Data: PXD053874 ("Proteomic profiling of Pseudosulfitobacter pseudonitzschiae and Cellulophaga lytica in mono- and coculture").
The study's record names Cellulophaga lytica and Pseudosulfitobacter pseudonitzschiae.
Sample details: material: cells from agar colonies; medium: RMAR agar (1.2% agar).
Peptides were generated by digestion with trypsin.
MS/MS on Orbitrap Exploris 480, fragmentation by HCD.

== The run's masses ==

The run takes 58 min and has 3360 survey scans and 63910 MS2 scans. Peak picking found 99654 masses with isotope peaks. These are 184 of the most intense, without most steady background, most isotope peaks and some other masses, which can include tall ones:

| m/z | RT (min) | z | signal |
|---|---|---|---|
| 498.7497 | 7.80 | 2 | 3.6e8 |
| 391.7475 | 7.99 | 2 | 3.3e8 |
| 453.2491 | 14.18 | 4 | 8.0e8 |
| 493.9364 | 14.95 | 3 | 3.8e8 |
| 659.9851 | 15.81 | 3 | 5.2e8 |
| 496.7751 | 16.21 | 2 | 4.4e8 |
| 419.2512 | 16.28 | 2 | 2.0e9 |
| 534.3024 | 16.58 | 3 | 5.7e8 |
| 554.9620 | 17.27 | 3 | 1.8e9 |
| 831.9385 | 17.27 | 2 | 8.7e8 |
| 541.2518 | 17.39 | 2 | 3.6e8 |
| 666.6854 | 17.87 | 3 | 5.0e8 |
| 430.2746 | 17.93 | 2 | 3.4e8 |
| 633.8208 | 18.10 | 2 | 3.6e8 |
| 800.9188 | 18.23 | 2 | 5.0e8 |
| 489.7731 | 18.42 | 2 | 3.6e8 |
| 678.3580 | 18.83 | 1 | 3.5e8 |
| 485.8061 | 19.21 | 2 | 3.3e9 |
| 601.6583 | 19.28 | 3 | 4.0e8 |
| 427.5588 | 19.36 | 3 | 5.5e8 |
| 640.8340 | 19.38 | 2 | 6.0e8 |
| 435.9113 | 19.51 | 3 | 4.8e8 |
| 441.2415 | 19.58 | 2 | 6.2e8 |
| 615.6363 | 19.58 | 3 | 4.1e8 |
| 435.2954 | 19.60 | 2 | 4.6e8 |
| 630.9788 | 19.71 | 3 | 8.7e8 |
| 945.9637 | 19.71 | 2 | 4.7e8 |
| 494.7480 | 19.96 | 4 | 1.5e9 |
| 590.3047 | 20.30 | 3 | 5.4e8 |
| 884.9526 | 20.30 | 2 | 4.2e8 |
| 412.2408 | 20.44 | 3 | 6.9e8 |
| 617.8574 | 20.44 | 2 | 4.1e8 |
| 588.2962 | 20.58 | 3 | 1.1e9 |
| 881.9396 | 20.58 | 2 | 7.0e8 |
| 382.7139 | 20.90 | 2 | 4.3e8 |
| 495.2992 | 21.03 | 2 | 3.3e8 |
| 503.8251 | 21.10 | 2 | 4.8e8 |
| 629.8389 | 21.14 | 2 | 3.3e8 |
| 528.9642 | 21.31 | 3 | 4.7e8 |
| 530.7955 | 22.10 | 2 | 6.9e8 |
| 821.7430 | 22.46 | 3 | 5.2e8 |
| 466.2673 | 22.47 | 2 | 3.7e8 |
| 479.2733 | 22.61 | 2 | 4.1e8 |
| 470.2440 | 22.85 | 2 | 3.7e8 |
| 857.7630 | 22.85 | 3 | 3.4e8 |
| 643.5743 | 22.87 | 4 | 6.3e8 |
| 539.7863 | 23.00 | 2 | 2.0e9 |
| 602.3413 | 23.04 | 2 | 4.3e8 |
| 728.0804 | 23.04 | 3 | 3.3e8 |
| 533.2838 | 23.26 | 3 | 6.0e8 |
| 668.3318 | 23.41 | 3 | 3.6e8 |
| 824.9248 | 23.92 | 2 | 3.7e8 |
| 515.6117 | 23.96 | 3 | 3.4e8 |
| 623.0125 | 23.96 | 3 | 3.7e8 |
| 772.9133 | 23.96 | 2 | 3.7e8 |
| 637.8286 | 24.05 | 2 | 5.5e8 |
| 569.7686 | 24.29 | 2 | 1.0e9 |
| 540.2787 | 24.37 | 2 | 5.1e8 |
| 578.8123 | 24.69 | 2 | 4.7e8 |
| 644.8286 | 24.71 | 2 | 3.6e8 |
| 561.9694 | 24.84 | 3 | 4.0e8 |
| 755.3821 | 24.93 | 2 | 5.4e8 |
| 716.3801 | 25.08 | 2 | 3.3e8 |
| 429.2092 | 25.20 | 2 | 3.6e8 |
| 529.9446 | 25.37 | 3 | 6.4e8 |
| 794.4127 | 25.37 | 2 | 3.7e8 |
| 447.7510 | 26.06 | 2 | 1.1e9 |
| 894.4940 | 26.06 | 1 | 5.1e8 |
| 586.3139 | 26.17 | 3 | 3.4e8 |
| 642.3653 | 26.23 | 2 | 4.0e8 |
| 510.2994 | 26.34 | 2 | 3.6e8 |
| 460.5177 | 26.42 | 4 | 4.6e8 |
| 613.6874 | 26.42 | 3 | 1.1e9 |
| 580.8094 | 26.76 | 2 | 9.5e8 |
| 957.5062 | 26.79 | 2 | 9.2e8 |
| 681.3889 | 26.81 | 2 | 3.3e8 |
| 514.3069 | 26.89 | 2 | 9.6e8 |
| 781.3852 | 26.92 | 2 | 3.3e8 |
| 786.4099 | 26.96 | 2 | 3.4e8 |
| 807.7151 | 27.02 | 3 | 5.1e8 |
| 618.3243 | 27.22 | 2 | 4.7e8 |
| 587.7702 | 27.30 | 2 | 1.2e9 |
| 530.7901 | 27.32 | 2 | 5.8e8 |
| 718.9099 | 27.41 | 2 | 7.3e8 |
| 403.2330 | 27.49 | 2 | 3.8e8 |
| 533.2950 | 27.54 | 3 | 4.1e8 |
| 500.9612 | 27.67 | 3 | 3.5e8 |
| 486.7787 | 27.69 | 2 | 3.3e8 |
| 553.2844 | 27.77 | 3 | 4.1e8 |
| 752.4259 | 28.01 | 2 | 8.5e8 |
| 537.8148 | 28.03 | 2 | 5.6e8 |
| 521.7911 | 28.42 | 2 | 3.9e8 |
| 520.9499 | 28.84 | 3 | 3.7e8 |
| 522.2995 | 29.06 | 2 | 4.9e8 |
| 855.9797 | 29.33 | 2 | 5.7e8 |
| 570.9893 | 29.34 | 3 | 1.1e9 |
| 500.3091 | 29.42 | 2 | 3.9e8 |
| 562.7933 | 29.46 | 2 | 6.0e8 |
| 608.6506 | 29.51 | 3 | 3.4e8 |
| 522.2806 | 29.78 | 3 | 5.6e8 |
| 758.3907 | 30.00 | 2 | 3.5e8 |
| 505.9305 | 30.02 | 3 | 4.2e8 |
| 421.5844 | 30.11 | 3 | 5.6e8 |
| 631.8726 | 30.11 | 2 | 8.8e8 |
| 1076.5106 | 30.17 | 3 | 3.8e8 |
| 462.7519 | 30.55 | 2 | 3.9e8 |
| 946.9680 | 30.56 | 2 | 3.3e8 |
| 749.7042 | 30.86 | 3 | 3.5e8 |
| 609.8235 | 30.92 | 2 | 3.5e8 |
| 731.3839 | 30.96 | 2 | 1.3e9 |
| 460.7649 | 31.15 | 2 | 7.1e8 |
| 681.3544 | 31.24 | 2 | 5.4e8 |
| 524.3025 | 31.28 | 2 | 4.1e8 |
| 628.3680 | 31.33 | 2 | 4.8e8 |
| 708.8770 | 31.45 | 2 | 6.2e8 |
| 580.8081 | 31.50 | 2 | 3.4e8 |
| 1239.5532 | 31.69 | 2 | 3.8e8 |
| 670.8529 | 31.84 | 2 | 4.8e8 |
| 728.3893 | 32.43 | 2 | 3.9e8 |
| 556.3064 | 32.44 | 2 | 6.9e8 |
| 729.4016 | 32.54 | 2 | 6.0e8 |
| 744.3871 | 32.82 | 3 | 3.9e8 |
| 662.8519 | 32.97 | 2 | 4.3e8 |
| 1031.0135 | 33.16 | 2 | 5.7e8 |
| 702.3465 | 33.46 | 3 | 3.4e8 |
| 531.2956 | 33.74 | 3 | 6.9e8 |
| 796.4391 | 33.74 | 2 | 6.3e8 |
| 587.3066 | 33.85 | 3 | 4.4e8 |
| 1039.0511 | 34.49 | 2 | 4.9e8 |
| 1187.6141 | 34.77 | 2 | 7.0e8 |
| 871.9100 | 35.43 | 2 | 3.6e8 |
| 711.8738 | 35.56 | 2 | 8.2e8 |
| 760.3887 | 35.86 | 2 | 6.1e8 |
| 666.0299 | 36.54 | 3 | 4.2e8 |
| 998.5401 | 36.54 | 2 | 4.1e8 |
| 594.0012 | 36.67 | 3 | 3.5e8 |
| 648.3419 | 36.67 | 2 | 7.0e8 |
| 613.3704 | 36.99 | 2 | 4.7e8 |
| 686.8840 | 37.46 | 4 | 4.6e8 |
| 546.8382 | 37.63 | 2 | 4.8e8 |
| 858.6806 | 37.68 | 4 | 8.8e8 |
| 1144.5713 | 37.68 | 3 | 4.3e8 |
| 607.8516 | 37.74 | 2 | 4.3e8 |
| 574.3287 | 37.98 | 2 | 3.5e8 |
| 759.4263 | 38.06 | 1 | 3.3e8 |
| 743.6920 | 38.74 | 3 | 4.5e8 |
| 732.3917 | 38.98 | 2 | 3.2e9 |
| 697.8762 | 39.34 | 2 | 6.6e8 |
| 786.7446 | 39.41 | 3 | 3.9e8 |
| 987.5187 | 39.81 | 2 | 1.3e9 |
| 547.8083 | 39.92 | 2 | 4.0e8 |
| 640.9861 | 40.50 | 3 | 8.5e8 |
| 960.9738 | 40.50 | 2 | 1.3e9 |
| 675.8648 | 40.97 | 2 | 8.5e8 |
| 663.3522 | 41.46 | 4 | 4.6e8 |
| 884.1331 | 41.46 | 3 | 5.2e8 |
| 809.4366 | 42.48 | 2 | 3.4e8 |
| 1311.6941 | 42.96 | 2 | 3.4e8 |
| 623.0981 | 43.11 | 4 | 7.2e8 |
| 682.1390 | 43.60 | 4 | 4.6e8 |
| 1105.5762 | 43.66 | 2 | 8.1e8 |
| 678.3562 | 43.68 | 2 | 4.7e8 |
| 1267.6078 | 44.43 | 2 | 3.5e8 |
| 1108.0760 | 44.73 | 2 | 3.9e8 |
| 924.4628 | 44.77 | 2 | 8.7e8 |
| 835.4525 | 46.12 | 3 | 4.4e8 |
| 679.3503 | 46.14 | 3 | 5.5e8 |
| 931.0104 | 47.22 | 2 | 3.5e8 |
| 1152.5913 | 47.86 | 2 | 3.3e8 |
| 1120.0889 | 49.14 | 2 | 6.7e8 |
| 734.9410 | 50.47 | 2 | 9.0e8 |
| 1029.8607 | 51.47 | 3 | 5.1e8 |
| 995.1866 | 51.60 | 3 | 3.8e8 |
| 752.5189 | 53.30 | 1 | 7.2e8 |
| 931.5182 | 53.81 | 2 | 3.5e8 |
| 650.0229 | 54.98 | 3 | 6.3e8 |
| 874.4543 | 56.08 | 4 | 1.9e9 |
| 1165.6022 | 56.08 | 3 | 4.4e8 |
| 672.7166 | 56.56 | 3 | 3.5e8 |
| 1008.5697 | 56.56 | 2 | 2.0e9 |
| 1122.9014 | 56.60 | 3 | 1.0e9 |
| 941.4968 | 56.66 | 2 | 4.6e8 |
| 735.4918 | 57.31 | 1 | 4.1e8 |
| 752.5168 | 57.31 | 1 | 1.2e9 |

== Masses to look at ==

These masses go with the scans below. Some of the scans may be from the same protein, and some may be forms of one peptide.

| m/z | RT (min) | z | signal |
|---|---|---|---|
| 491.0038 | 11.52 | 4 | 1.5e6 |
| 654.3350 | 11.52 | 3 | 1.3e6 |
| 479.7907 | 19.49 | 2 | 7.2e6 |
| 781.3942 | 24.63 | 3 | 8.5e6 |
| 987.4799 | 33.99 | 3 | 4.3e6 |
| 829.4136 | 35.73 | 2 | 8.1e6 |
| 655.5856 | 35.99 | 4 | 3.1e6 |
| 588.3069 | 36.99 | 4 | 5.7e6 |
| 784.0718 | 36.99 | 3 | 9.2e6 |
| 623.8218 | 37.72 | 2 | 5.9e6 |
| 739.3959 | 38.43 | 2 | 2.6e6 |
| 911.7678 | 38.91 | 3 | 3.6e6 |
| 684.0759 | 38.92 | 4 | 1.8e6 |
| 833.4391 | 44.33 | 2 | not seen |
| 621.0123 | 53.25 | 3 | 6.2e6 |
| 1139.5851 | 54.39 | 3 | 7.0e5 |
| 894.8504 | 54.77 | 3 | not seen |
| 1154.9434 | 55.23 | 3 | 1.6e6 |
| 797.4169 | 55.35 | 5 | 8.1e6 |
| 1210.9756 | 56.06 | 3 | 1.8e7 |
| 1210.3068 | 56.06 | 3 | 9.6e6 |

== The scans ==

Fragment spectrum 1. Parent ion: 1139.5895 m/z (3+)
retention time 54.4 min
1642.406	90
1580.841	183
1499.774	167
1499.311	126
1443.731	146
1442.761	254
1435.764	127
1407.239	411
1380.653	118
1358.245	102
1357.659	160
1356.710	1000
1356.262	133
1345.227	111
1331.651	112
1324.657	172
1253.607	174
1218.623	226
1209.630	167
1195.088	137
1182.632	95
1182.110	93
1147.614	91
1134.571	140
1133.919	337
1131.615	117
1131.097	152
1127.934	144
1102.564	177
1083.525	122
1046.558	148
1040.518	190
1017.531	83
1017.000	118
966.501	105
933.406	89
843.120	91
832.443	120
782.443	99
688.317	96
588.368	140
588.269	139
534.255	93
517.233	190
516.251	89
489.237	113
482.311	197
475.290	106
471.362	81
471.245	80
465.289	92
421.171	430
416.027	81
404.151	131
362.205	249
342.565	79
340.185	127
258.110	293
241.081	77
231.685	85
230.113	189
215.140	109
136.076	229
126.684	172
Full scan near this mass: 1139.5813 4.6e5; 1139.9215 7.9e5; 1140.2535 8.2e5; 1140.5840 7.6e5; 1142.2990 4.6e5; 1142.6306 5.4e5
Best candidate: QEYIATPLLWGIHVGANSEYQTIEDLINTK (confidence 90%)
Source protein: Ca3427-like PBP 2 domain-containing protein (Celly_2927, F0RC80)
Interpreted peaks: 136.076 = imm Y, 230.113 = a2+, 241.081 = b2-NH3+, 258.110 = b2+, 362.205 = y3+, 404.151 = b3-NH3+, 421.171 = b3+, 471.245 = internal IEDL, 475.290 = y4+, 516.251 = b4-H2O+, 517.233 = b4-NH3+, 534.255 = b4+, 588.269 = b5-NH3+, 588.368 = y5+, 688.317 = b6-H2O+, 832.443 = y7+, 1040.518 = b19++, 1046.558 = y9+, 1133.919 = p-NH3+++, 1357.659 = b24++

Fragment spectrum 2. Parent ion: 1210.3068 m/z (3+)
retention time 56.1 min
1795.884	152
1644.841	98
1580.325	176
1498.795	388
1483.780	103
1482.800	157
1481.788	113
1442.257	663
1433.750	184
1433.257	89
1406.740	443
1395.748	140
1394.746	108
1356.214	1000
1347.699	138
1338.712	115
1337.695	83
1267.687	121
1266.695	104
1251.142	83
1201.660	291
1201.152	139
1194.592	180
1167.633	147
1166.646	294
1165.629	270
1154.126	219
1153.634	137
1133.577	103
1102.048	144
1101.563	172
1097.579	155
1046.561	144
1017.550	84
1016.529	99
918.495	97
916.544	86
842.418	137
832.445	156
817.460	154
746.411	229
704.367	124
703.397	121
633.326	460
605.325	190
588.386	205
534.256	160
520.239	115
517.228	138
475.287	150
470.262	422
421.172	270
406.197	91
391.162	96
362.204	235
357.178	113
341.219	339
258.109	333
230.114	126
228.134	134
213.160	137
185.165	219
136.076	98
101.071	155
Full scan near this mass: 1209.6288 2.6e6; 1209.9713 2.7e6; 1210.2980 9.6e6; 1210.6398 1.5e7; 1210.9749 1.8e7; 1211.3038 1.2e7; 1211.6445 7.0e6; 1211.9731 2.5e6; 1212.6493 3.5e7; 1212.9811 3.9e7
Against scan 1, this peptide measures about 212.15 Da heavier. The peaks in common include scan 1's y3+, y4+, y7+ and y9+. Moved by the same mass: scan 1's b2+ to 470.262 (b4+ here), b3+ to 633.326 (b5+ here), b4+ to 746.411 (b6+ here).
Best candidate: IVQEYIATPLLWGIHVGANSEYQTIEDLINTK (confidence 99%)
Source protein: Ca3427-like PBP 2 domain-containing protein (Celly_2927, F0RC80)
Interpreted peaks: 101.071 = imm Q, 136.076 = imm Y, 185.165 = a2+, 213.160 = b2+, 228.134 = internal VQ, 230.114 = internal QT, 258.109 = internal QE, 341.219 = b3+, 357.178 = internal VQE, 362.204 = y3+, 406.197 = internal EYI, 421.172 = internal QEY, 470.262 = b4+, 475.287 = y4+, 520.239 = internal VQEY, 534.256 = internal QEYI, 633.326 = b5+, 703.397 = y6+, 746.411 = b6+, 817.460 = b7+, 832.445 = y7+, 918.495 = b8+, 1046.561 = y9+, 1101.563 = y20++, 1194.592 = y21++, 1251.142 = y22++, 1337.695 = y11+, 1347.699 = y24-NH3++, 1356.214 = y24++, 1406.740 = y25++, 1433.257 = y26-H2O++, 1433.750 = y26-NH3++, 1442.257 = y26++, 1498.795 = y27++, 1580.325 = y28++, 1644.841 = y29++, 1795.884 = y16+

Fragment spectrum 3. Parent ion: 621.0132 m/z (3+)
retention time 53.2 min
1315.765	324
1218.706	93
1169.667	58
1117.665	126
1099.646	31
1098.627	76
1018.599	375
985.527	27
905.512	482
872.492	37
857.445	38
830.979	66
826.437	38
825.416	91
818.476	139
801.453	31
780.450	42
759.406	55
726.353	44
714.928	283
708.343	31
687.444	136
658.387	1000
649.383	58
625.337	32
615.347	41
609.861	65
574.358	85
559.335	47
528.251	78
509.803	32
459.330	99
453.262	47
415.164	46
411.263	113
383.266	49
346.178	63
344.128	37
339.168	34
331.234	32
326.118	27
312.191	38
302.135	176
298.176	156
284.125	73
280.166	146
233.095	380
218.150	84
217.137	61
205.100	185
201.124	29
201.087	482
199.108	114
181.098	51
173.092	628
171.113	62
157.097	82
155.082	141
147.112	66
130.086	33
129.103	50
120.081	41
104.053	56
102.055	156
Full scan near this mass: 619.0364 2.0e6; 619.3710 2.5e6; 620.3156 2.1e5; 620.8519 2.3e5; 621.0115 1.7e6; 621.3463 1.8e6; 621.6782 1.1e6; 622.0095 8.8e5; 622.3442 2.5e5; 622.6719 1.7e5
Best candidate: no confident match

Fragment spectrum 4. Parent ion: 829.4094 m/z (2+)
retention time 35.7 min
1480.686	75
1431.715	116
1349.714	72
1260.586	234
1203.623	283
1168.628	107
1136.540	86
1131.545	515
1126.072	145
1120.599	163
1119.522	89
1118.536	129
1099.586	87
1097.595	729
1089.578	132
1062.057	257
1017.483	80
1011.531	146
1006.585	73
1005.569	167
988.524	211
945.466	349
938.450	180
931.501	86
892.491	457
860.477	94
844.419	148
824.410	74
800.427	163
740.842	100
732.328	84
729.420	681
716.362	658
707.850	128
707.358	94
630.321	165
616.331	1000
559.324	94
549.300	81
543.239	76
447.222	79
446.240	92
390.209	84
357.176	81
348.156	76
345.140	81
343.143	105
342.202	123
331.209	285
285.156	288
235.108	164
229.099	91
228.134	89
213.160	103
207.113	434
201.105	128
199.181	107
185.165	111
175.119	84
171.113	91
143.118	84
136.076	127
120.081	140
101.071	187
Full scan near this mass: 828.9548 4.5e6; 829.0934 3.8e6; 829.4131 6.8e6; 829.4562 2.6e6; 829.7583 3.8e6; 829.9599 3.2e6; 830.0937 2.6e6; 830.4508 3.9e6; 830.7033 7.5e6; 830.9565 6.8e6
Best candidate: GINLEWTDIPEGTGR (confidence 90%)
Source protein: Ca3427-like PBP 2 domain-containing protein (Celly_2927, F0RC80)
Interpreted peaks: 143.118 = a2+, 171.113 = b2+, 175.119 = y1+, 285.156 = b3+, 390.209 = y4+, 844.419 = y8+, 945.466 = y9+, 1131.545 = y10+, 1260.586 = y11+
Likely co-fragmented peptide: VIEFAPSIGLPQETR, charge 2, m/z 828.95; its peaks: 213.160 = b2+, 342.202 = b3+, 630.321 = y5+, 800.427 = y7+, 1097.595 = y10+, 1168.628 = y11+

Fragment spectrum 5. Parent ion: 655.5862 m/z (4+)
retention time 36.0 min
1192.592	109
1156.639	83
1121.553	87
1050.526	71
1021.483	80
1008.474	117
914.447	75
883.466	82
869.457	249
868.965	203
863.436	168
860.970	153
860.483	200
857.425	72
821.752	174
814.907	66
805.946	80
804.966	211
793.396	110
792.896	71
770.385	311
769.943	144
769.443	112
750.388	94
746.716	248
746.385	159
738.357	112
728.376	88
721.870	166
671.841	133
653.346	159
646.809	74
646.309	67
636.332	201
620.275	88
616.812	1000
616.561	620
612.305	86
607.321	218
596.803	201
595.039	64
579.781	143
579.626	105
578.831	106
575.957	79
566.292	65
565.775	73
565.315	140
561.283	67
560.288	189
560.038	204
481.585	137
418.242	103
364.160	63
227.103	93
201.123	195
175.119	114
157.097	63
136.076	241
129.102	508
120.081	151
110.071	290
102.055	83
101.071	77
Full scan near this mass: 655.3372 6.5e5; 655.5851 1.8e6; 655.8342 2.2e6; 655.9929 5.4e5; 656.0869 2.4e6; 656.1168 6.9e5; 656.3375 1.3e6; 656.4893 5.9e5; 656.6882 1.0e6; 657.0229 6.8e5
Best candidate: GVPEHFNLPWHLAIEENAFKDR (confidence 99%)
Source protein: Ca3427-like PBP 2 domain-containing protein (Celly_2927, F0RC80)
Interpreted peaks: 102.055 = imm E, 110.071 = imm H, 120.081 = imm F, 129.102 = a2+, 157.097 = b2+, 175.119 = y1+, 364.160 = internal PEH, 418.242 = y3+, 481.585 = y12+++, 561.283 = y9++, 565.315 = y4+, 575.957 = y14+++, 596.803 = y10++, 616.561 = y20++++, 616.812 = y20++++ isotope, 653.346 = y11++, 721.870 = y12++, 738.357 = internal PEHFNL, 746.385 = y18+++, 746.716 = y18+++ isotope, 750.388 = y6+, 814.907 = y13++, 821.752 = y20+++, 863.436 = y14++, 1008.474 = y8+, 1050.526 = y17++, 1121.553 = y9+, 1192.592 = y10+

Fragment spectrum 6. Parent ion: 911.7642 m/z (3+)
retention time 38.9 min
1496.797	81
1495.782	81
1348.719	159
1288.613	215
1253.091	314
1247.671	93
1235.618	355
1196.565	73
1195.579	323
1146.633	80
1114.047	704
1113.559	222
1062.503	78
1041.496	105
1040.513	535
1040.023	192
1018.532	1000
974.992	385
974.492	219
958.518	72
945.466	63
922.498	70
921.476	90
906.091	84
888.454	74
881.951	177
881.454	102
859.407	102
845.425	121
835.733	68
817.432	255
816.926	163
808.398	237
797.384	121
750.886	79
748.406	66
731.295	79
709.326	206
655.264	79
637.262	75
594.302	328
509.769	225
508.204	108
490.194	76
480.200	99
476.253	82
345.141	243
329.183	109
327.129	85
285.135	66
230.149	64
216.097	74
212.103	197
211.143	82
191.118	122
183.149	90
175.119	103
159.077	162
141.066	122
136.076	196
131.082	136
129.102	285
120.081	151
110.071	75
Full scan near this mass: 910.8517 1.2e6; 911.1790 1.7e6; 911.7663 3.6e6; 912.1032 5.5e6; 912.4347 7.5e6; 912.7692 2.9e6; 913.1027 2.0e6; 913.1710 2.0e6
Best candidate: GTADYFMWEHFTTKPLVDNGTFR (confidence 99%)
Source protein: Ca3427-like PBP 2 domain-containing protein (Celly_2927, F0RC80)
Interpreted peaks: 110.071 = imm H, 120.081 = imm F, 131.082 = a2+, 136.076 = imm Y, 141.066 = b2-H2O+, 159.077 = b2+, 175.119 = y1+, 183.149 = internal PL-CO, 211.143 = internal PL, 212.103 = b3-H2O+, 230.149 = internal TK, 285.135 = internal HF, 327.129 = b4-H2O+, 345.141 = b4+, 490.194 = b5-H2O+, 508.204 = b5+, 509.769 = y9++, 594.302 = y5+, 637.262 = b6-H2O+, 655.264 = b6+, 709.326 = y6+, 748.406 = y13++, 808.398 = y7+, 816.926 = y14++, 817.432 = y14++ isotope, 881.454 = y15++, 881.951 = y15++ isotope, 906.091 = p-NH3+++, 921.476 = y8+, 974.492 = y16++, 974.992 = y16++ isotope, 1018.532 = y9+, 1040.023 = y17++, 1113.559 = y18++, 1146.633 = y10+, 1247.671 = y11+, 1348.719 = y12+, 1495.782 = y13+, 1496.797 = y13+ isotope

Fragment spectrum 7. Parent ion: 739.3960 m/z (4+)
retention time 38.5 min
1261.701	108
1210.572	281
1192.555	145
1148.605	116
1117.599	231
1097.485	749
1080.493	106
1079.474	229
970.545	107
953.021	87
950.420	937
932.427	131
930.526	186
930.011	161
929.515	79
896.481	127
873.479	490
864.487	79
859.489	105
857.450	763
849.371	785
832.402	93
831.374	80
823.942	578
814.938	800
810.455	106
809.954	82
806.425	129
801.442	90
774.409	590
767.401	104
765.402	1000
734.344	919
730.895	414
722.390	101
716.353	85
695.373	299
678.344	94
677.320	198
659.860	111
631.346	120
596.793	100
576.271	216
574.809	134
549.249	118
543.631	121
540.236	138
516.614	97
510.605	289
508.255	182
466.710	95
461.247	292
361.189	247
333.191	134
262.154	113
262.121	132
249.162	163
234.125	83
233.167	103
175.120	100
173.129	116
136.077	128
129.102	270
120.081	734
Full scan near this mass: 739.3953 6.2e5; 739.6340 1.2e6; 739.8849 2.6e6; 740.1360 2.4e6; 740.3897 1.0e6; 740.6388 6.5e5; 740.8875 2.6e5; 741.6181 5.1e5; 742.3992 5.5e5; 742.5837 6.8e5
Best candidate: unknown

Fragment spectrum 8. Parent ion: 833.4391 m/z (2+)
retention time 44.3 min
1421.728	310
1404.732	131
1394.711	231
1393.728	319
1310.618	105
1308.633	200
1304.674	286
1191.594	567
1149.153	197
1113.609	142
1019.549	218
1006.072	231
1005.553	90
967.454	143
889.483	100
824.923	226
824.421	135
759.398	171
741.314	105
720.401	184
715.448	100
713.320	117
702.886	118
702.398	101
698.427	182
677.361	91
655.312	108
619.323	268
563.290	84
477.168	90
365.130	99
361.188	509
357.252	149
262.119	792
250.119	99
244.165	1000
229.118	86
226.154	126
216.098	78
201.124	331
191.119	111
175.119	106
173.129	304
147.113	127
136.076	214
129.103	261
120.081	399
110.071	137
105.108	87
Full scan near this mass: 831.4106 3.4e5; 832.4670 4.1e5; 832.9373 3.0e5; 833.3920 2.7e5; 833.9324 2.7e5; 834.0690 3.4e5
Best candidate: no reliable match

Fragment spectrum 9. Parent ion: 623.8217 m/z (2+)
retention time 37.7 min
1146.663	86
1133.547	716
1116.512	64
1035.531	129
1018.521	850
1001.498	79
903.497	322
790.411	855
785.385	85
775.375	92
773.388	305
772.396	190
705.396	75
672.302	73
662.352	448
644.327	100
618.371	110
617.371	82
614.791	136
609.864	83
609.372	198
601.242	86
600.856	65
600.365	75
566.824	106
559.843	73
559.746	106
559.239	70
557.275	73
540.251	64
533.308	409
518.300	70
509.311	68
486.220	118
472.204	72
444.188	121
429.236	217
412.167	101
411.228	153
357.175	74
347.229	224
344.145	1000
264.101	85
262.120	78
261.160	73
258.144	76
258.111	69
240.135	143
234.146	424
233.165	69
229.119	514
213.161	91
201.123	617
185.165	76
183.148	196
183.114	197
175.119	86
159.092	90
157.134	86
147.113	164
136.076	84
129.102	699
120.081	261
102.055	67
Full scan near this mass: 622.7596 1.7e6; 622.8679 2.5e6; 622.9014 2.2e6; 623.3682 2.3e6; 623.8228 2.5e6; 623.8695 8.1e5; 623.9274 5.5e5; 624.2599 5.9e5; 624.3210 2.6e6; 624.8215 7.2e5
Best candidate: LDDIQEWLSK (confidence 99%)
Source protein: Ca3427-like PBP 2 domain-containing protein (Celly_2927, F0RC80)
Interpreted peaks: 102.055 = imm E, 129.102 = y1-H2O+, 147.113 = y1+, 159.092 = imm W, 201.123 = a2+, 229.119 = b2+, 234.146 = y2+, 258.111 = internal QE, 344.145 = b3+, 347.229 = y3+, 357.175 = internal DIQ, 444.188 = internal QEW, 472.204 = internal DDIQ, 486.220 = internal DIQE, 533.308 = y4+, 557.275 = internal IQEW, 662.352 = y5+, 772.396 = y6-H2O+, 773.388 = y6-NH3+, 790.411 = y6+, 903.497 = y7+, 1001.498 = y8-NH3+, 1018.521 = y8+, 1116.512 = y9-NH3+, 1133.547 = y9+

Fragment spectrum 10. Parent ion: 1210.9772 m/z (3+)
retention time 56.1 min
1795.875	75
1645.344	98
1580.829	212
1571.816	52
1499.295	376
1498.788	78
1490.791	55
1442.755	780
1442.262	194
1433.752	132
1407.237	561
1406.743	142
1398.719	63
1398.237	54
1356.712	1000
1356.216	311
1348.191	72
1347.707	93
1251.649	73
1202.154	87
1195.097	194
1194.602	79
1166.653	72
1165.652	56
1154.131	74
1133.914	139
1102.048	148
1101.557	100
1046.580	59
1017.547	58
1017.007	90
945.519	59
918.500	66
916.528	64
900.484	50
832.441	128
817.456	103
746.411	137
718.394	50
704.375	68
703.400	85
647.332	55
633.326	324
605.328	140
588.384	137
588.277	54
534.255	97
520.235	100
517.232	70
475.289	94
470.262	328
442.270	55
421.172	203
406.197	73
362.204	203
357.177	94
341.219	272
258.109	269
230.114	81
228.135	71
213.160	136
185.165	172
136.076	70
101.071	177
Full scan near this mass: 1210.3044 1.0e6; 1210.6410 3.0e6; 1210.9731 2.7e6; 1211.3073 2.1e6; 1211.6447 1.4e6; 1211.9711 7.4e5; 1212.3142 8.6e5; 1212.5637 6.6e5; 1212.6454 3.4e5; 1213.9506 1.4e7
Best candidate: IVQEYIATPLLWGIHVGANSEYQTIEDLINTK at M+2 (confidence 50%); else IVQEYIATPLLWGIHVGAN[Deamidated]SEYQTIEDLINTK at M+1 (confidence 35%); else IVQEYIATPLLWGIHVGANSEYQ[Deamidated]TIEDLINTK at M+1 (confidence 10%)
Either deamidation, or the instrument picked a heavier isotope.
Source protein: Ca3427-like PBP 2 domain-containing protein (Celly_2927, F0RC80)
Interpreted peaks (top candidate): 101.071 = imm Q, 136.076 = imm Y, 185.165 = a2+, 213.160 = b2+, 228.135 = internal VGA, 341.219 = b3+, 357.177 = internal VQE, 362.204 = y3+, 406.197 = internal EYI, 421.172 = internal QEY, 442.270 = a4+, 470.262 = b4+, 475.289 = y4+, 534.255 = internal QEYI, 605.328 = a5+, 633.326 = b5+, 703.400 = y6+, 746.411 = b6+, 817.456 = b7+, 832.441 = y7+, 900.484 = b8-H2O+, 918.500 = b8+, 945.519 = y8+, 1046.580 = y9+, 1101.557 = y20++, 1194.602 = y21++, 1195.097 = y21++ isotope, 1347.707 = y24-NH3++, 1356.216 = y24++, 1356.712 = y24++ isotope, 1398.237 = y25-NH3++, 1406.743 = y25++, 1407.237 = y25++ isotope, 1433.752 = y26-NH3++, 1442.262 = y26++, 1442.755 = y26++ isotope, 1498.788 = y27++, 1499.295 = y27++ isotope, 1571.816 = y28-NH3++, 1795.875 = y16+

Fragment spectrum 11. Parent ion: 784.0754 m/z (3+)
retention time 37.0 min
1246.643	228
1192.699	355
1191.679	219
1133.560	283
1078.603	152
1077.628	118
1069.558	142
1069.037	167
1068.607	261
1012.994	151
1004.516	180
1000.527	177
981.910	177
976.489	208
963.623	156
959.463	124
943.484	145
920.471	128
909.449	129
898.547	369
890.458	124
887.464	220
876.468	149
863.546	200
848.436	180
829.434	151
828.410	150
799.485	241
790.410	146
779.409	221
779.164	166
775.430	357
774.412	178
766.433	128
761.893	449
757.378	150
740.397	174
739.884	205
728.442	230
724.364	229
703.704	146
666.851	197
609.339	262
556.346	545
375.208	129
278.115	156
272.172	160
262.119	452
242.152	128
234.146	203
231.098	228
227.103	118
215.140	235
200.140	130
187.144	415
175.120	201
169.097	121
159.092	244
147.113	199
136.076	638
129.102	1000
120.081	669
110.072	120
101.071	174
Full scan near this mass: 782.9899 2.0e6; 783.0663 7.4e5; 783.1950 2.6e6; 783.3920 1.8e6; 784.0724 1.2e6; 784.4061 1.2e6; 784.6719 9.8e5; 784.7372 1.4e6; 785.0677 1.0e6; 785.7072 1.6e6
Relative to scan 9, the neutral mass is about 1103.58 Da heavier. The peaks in common include scan 9's y1+, y2+, y6+ and y9+.
Best candidate: TLANRYEQKLDDIQEWLSK (confidence 99%)
Source protein: Ca3427-like PBP 2 domain-containing protein (Celly_2927, F0RC80)
Interpreted peaks: 101.071 = imm Q, 129.102 = y1-H2O+, 136.076 = imm Y, 147.113 = y1+, 159.092 = imm W, 187.144 = a2+, 215.140 = b2+, 234.146 = y2+, 609.339 = b10++, 666.851 = b11++, 724.364 = b12++, 790.410 = y6+, 848.436 = b7+, 909.449 = b15++, 959.463 = b8-NH3+, 976.489 = b8+, 1000.527 = y8-H2O+, 1133.560 = y9+, 1246.643 = y10+

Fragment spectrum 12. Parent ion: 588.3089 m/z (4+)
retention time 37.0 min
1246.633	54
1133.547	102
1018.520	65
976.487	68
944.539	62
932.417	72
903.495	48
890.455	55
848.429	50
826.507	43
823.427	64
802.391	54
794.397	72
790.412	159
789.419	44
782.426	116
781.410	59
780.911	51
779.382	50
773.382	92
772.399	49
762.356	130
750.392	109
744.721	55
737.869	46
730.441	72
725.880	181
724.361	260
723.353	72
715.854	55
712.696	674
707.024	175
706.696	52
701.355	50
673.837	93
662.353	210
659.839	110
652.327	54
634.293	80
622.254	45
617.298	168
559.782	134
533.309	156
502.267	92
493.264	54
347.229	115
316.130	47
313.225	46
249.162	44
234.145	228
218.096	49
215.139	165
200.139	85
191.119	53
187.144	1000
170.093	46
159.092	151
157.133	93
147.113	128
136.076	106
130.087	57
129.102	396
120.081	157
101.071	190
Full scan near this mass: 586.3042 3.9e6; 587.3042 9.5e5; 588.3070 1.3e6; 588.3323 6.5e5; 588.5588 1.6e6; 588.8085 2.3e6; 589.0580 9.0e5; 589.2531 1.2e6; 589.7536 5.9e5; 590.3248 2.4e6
The same neutral mass as scan 11, in a different charge state and at about the same time. Shared peaks include scan 11's b7+, b8+, b12++, y1+, y2+, y6+, y9+ and y10+.
Best candidate: TLANRYEQKLDDIQEWLSK (confidence 99%)
Source protein: Ca3427-like PBP 2 domain-containing protein (Celly_2927, F0RC80)
Interpreted peaks: 101.071 = imm Q, 129.102 = y1-H2O+, 130.087 = y1-NH3+, 136.076 = imm Y, 147.113 = y1+, 159.092 = imm W, 187.144 = a2+, 215.139 = b2+, 234.145 = y2+, 316.130 = internal EW, 347.229 = y3+, 533.309 = y4+, 662.353 = y5+, 712.696 = y17+++, 715.854 = b12-NH3++, 724.361 = b12++, 750.392 = y18+++, 772.399 = y6-H2O+, 773.382 = y6-NH3+, 780.911 = b13++, 781.410 = b13++ isotope, 790.412 = y6+, 848.429 = b7+, 903.495 = y7+, 976.487 = b8+, 1018.520 = y8+, 1133.547 = y9+, 1246.633 = y10+

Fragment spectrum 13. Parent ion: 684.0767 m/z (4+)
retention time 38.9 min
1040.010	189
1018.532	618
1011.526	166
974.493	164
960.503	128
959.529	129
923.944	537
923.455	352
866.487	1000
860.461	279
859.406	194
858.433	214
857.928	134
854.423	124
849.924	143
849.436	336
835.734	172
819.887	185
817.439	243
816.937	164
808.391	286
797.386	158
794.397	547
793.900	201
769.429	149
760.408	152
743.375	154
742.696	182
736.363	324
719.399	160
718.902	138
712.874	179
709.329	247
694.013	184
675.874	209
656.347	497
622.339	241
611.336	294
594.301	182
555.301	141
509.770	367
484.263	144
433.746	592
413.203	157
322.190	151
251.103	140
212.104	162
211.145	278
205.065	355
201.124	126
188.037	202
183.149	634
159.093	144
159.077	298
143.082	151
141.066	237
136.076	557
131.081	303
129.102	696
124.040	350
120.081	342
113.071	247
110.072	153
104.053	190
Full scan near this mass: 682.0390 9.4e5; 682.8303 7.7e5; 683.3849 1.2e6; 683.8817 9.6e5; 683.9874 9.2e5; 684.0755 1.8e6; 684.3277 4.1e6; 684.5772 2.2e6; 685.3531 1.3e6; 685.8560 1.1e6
Same neutral mass as scan 6, at another charge and at about the same time. Recurring here: that scan's y5+, y6+, y7+, y9+, y9++, y14++, y16++ and y17++.
Best candidate: GTADYFMWEHFTTKPLVDNGTFR (confidence 90%)
Source protein: Ca3427-like PBP 2 domain-containing protein (Celly_2927, F0RC80)
Interpreted peaks: 104.053 = imm M, 110.072 = imm H, 120.081 = imm F, 131.081 = a2+, 136.076 = imm Y, 141.066 = b2-H2O+, 159.077 = b2+, 159.093 = imm W, 212.104 = b3-H2O+, 322.190 = y2+, 509.770 = y9++, 594.301 = y5+, 709.329 = y6+, 742.696 = y18+++, 808.391 = y7+, 816.937 = y14++, 817.439 = y14++ isotope, 974.493 = y16++, 1018.532 = y9+, 1040.010 = y17++

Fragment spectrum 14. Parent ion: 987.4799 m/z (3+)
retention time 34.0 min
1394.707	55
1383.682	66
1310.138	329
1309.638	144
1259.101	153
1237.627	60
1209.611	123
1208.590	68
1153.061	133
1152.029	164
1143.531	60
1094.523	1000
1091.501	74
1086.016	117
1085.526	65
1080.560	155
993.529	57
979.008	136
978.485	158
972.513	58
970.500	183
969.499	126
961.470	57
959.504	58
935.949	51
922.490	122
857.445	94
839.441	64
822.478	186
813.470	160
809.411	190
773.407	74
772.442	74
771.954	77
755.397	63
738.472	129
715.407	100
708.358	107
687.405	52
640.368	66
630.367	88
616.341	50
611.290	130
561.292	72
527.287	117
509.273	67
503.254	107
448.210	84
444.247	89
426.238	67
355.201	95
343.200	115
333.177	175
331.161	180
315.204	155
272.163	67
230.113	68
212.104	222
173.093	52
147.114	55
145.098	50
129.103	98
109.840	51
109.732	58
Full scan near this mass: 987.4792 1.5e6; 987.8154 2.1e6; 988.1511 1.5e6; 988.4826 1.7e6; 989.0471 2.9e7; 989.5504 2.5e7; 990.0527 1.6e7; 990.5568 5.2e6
Best candidate: no peptide assigned

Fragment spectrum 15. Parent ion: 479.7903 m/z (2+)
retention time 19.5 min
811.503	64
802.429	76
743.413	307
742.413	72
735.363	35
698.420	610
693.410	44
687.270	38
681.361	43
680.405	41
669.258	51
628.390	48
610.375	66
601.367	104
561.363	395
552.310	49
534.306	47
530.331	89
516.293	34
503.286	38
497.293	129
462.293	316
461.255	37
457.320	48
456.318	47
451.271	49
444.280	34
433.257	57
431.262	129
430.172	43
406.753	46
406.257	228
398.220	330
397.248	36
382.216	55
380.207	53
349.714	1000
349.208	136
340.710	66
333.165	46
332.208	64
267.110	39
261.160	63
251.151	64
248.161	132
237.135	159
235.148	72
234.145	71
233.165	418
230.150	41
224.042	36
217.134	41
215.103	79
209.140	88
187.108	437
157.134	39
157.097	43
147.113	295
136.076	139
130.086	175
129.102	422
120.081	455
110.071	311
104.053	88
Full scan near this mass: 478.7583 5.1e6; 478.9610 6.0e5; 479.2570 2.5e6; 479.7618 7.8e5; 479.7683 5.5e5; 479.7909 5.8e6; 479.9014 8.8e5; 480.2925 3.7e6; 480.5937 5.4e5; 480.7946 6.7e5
Best candidate: FLHVITTK (confidence 99%)
Source protein: 1-deoxy-D-xylulose-5-phosphate synthase (dxs, F0RAR7)
Interpreted peaks: 110.071 = imm H, 120.081 = imm F, 129.102 = y1-H2O+, 130.086 = y1-NH3+, 147.113 = y1+, 209.140 = internal HV-CO, 230.150 = y2-H2O+, 233.165 = a2+, 237.135 = internal HV, 248.161 = y2+, 251.151 = internal LH, 261.160 = b2+, 340.710 = y6-H2O++, 349.208 = y3+, 349.714 = y6++, 380.207 = b3-H2O+, 397.248 = y7-H2O++, 398.220 = b3+, 406.257 = y7++, 444.280 = y4-H2O+, 462.293 = y4+, 561.363 = y5+, 610.375 = b5+, 680.405 = y6-H2O+, 693.410 = b6-H2O+, 698.420 = y6+, 811.503 = y7+

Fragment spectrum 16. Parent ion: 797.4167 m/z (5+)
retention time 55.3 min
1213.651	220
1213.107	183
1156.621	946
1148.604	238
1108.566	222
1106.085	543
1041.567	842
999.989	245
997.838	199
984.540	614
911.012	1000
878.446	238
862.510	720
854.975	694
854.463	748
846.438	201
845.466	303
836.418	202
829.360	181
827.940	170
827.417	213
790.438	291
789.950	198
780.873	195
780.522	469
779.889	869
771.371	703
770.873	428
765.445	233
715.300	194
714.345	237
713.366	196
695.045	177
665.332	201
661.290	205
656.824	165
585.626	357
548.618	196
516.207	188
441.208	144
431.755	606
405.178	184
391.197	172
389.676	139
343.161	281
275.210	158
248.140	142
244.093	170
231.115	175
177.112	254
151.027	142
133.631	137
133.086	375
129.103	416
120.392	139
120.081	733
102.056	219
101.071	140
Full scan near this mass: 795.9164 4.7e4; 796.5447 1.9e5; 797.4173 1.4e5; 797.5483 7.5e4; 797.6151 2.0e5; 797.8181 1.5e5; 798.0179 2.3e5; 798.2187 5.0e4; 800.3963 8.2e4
Best candidate: not identified

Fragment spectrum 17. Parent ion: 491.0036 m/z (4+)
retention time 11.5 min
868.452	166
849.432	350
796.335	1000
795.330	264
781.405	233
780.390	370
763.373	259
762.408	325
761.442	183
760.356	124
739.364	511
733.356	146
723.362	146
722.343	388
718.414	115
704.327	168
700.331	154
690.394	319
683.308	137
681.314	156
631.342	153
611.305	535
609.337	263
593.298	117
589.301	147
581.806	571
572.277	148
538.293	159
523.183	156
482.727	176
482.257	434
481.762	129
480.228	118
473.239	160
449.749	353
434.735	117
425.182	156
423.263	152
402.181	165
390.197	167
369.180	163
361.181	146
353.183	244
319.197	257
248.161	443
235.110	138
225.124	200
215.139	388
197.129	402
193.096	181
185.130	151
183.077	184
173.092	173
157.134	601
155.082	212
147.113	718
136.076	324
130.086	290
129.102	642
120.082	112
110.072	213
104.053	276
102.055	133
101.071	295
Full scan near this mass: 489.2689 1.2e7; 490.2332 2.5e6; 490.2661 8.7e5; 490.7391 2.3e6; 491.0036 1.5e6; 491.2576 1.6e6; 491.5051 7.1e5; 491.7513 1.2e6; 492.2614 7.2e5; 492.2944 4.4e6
Best candidate: KAEENQVTYHAPGKFNK (confidence 90%)
Source protein: 1-deoxy-D-xylulose-5-phosphate synthase (dxs, F0RAR7)
Interpreted peaks: 101.071 = imm Q, 102.055 = imm E, 110.072 = imm H, 120.082 = imm F, 129.102 = y1-H2O+, 130.086 = y1-NH3+, 136.076 = imm Y, 147.113 = y1+, 402.181 = internal TYH, 449.749 = y8++, 572.277 = b5+, 581.806 = y10++, 631.342 = y11++, 683.308 = b6-NH3+, 690.394 = y6+, 700.331 = b6+, 704.327 = b13-H2O++, 761.442 = y7+

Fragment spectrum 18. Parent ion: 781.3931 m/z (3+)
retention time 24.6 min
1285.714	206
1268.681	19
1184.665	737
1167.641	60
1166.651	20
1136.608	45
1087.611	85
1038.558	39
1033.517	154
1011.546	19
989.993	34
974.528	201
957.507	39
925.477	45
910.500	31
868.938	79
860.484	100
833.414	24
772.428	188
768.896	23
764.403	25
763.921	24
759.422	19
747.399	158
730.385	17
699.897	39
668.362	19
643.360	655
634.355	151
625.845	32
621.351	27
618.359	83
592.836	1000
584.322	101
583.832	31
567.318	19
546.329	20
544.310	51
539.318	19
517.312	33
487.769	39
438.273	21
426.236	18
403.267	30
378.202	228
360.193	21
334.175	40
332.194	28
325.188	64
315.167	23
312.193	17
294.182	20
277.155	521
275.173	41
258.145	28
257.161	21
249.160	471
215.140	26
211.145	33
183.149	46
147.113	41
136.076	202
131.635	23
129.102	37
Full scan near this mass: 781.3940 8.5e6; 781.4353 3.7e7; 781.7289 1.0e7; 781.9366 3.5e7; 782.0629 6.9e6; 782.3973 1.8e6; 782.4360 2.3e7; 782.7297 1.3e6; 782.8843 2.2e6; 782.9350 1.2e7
Best candidate: no peptide assigned
Several fragments fit a peptide of similar m/z: YLTPLNIETNKQK, charge 2, m/z 781.44; its peaks: 147.113 = y1+, 275.173 = y2+, 277.155 = b2+, 378.202 = b3+, 403.267 = y3+, 517.312 = y4+, 618.359 = y5+, 747.399 = y6+, 860.484 = y7+, 974.528 = y8+, 1087.611 = y9+, 1184.665 = y10+, 1285.714 = y11+

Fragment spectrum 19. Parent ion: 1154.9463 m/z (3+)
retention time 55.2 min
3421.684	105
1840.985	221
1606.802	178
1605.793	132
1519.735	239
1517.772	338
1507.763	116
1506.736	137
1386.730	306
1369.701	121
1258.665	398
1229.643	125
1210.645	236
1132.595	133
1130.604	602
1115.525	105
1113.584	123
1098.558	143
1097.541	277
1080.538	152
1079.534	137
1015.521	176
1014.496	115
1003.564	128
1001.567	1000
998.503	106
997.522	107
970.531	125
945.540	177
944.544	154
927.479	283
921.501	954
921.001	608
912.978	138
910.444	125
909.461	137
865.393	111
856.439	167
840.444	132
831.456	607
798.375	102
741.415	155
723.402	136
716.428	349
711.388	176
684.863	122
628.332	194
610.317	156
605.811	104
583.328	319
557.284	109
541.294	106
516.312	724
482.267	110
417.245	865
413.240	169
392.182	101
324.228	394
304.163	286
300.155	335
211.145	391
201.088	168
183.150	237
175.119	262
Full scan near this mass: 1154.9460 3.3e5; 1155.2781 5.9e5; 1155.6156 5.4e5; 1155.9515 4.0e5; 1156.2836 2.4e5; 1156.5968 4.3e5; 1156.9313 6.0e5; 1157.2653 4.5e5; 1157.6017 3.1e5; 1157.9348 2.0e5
Best candidate: unassigned

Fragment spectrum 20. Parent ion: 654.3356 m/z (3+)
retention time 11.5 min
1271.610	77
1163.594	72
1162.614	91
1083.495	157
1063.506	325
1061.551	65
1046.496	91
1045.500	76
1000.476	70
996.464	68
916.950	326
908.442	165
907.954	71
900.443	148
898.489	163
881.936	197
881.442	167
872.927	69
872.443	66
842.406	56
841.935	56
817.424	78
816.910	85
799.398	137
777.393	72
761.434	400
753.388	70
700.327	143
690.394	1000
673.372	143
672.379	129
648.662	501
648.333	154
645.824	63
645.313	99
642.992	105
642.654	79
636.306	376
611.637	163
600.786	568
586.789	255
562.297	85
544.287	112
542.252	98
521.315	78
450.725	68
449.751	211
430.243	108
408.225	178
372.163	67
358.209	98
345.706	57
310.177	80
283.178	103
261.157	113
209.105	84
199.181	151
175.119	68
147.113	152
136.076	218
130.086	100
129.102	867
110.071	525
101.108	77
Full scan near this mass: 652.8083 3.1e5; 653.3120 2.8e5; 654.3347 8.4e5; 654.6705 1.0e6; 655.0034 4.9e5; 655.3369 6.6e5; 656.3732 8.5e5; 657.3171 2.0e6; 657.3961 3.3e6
Same neutral mass as scan 17, in a different charge state and at about the same time. Shared peaks include that scan's b6+, y1+, y6+, y7+ and y8++.
Best candidate: KAEENQVTYHAPGKFNK (confidence 99%)
Source protein: 1-deoxy-D-xylulose-5-phosphate synthase (dxs, F0RAR7)
Interpreted peaks: 101.108 = a1+, 110.071 = imm H, 129.102 = y1-H2O+, 130.086 = y1-NH3+, 136.076 = imm Y, 147.113 = y1+, 209.105 = internal HA, 261.157 = y2+, 283.178 = internal PGK, 345.706 = y6++, 408.225 = y3+, 430.243 = internal PGKF, 449.751 = y8++, 450.725 = b8++, 544.287 = internal PGKFN, 600.786 = b10++, 611.637 = y16+++, 636.306 = b11++, 648.333 = p-H2O+++, 648.662 = p-NH3+++, 673.372 = y6-NH3+, 690.394 = y6+, 700.327 = b6+, 761.434 = y7+, 777.393 = b14++, 799.398 = b7+, 816.910 = y14++, 842.406 = b15-NH3++, 872.443 = y15-H2O++, 872.927 = y15-NH3++, 881.442 = y15++, 881.936 = y15++ isotope, 898.489 = y8+, 900.443 = b8+, 907.954 = b16++, 908.442 = y16-NH3++, 916.950 = y16++, 1045.500 = b9-H2O+, 1046.496 = b9-NH3+, 1061.551 = y9+, 1063.506 = b9+, 1162.614 = y10+, 1271.610 = b11+

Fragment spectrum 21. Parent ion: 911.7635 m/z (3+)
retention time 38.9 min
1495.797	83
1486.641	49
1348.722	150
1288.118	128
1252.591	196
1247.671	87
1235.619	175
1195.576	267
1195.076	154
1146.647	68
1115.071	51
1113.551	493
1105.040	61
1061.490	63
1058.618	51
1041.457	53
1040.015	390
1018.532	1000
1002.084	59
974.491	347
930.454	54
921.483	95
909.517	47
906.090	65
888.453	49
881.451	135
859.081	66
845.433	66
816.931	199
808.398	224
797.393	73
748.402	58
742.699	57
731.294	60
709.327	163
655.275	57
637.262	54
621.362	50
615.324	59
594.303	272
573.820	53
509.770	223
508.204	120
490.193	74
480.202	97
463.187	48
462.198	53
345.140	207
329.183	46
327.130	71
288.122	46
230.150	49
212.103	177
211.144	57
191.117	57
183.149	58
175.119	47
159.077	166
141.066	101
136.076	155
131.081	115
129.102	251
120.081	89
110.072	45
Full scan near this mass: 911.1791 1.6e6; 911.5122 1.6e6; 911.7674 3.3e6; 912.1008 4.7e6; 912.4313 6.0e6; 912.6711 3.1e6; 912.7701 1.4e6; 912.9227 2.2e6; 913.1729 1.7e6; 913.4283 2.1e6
The same precursor as scan 6 and at about the same time. Shared peaks include that scan's y12+, y13+, y13++, y14++, y15++, y16++, y17++ and y18++.
Best candidate: GTADYFMWEHFTTKPLVDNGTFR (confidence 99%)
Source protein: Ca3427-like PBP 2 domain-containing protein (Celly_2927, F0RC80)
Interpreted peaks: 110.072 = imm H, 120.081 = imm F, 131.081 = a2+, 136.076 = imm Y, 141.066 = b2-H2O+, 159.077 = b2+, 175.119 = y1+, 183.149 = internal PL-CO, 211.144 = internal PL, 212.103 = b3-H2O+, 230.150 = internal TK, 288.122 = internal TAD, 327.130 = b4-H2O+, 345.140 = b4+, 490.193 = b5-H2O+, 508.204 = b5+, 509.770 = y9++, 573.820 = y10++, 594.303 = y5+, 637.262 = b6-H2O+, 655.275 = b6+, 709.327 = y6+, 748.402 = y13++, 808.398 = y7+, 816.931 = y14++, 859.081 = y21+++, 881.451 = y15++, 906.090 = p-NH3+++, 921.483 = y8+, 974.491 = y16++, 1018.532 = y9+, 1040.015 = y17++, 1061.490 = b18-H2O++, 1105.040 = y18-NH3++, 1113.551 = y18++, 1195.076 = y19++, 1195.576 = y19++ isotope, 1247.671 = y11+, 1252.591 = y20++, 1288.118 = y21++, 1348.722 = y12+, 1495.797 = y13+

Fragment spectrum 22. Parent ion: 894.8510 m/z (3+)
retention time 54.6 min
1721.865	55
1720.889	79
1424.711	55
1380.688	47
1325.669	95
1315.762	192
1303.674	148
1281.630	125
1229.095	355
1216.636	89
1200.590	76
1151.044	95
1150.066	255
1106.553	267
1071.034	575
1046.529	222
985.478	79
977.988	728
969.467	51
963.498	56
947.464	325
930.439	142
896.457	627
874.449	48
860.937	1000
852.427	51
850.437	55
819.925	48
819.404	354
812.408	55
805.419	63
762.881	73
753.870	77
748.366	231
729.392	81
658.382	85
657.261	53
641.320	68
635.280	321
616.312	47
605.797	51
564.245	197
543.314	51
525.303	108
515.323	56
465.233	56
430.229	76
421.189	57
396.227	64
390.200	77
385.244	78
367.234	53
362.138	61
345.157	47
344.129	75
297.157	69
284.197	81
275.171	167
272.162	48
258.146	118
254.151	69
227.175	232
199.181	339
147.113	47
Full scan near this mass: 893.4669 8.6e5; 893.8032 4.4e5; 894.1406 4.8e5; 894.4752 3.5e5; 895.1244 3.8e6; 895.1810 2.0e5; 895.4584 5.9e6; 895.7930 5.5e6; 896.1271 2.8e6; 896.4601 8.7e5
Best candidate: no peptide assigned

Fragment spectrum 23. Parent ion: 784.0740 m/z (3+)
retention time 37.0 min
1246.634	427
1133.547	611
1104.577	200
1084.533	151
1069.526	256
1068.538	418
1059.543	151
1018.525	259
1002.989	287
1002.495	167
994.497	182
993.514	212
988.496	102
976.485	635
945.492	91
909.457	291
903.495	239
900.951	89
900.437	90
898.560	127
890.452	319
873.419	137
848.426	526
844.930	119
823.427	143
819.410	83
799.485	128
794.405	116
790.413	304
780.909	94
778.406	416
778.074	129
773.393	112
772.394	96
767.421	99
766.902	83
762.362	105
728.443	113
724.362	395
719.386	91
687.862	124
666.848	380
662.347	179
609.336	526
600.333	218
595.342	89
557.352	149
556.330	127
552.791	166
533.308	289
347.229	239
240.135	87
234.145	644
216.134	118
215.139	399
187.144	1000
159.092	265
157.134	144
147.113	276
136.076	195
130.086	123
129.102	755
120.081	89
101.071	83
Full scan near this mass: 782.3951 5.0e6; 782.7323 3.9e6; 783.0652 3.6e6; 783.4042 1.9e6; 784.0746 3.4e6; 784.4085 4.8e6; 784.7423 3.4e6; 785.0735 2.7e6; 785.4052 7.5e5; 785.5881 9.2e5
The same precursor as scan 11 and at about the same time. The peaks in common include scan 11's b11++, b12++, b15++, y1+, y2+, y6+, y9+ and y10+.
Best candidate: TLANRYEQKLDDIQEWLSK (confidence 99%)
Source protein: Ca3427-like PBP 2 domain-containing protein (Celly_2927, F0RC80)
Interpreted peaks: 101.071 = imm Q, 129.102 = y1-H2O+, 130.086 = y1-NH3+, 136.076 = imm Y, 147.113 = y1+, 159.092 = imm W, 187.144 = a2+, 215.139 = b2+, 216.134 = y2-H2O+, 234.145 = y2+, 347.229 = y3+, 533.308 = y4+, 552.791 = b9++, 600.333 = b10-H2O++, 609.336 = b10++, 662.347 = y5+, 666.848 = b11++, 687.862 = y11++, 719.386 = b6+, 724.362 = b12++, 772.394 = y6-H2O+, 773.393 = y6-NH3+, 778.074 = p-H2O+++, 778.406 = p-NH3+++, 780.909 = b13++, 790.413 = y6+, 844.930 = b14++, 848.426 = b7+, 900.951 = b15-NH3++, 903.495 = y7+, 909.457 = b15++, 976.485 = b8+, 1002.495 = b16++, 1002.989 = b16++ isotope, 1018.525 = y8+, 1059.543 = y17-H2O++, 1068.538 = y17++, 1104.577 = b9+, 1133.547 = y9+, 1246.634 = y10+

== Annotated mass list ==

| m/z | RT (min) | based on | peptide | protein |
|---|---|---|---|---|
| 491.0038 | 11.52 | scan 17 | KAEENQVTYHAPGKFNK | dxs |
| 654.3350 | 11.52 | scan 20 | KAEENQVTYHAPGKFNK | dxs |
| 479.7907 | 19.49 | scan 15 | FLHVITTK | dxs |
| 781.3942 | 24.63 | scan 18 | unassigned | - |
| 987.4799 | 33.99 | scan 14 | unassigned | - |
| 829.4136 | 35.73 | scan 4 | GINLEWTDIPEGTGR | Ca3427-like PBP 2 domain-containing protein (F0RC80) |
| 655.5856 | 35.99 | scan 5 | GVPEHFNLPWHLAIEENAFKDR | Ca3427-like PBP 2 domain-containing protein (F0RC80) |
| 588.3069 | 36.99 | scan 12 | TLANRYEQKLDDIQEWLSK | Ca3427-like PBP 2 domain-containing protein (F0RC80) |
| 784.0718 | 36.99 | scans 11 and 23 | TLANRYEQKLDDIQEWLSK | Ca3427-like PBP 2 domain-containing protein (F0RC80) |
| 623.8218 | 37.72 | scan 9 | LDDIQEWLSK | Ca3427-like PBP 2 domain-containing protein (F0RC80) |
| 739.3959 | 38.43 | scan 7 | unassigned | - |
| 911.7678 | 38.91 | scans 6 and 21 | GTADYFMWEHFTTKPLVDNGTFR | Ca3427-like PBP 2 domain-containing protein (F0RC80) |
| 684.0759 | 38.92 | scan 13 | GTADYFMWEHFTTKPLVDNGTFR | Ca3427-like PBP 2 domain-containing protein (F0RC80) |
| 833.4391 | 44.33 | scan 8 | unassigned | - |
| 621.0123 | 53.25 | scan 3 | unassigned | - |
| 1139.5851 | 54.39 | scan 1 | QEYIATPLLWGIHVGANSEYQTIEDLINTK | Ca3427-like PBP 2 domain-containing protein (F0RC80) |
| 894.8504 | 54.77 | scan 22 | unassigned | - |
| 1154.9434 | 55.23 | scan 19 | unassigned | - |
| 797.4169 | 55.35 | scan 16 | unassigned | - |
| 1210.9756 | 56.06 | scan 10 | IVQEYIATPLLWGIHVGANSEYQTIEDLINTK at M+2 (uncertain) | Ca3427-like PBP 2 domain-containing protein (F0RC80) |
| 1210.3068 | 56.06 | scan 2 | IVQEYIATPLLWGIHVGANSEYQTIEDLINTK | Ca3427-like PBP 2 domain-containing protein (F0RC80) |

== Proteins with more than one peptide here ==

- Scans 1, 2, 4, 5, 6, 9, 10, 11, 12, 13, 21 and 23: 7 peptides of Ca3427-like PBP 2 domain-containing protein (Celly_2927, F0RC80). These scans cover residues 8-44, 76-107, 153-175 and 226-244 of its 281 residues.
- Scans 15, 17 and 20: 2 peptides of 1-deoxy-D-xylulose-5-phosphate synthase (dxs, F0RAR7). These scans cover residues 238-245 and 251-267 of its 589 residues.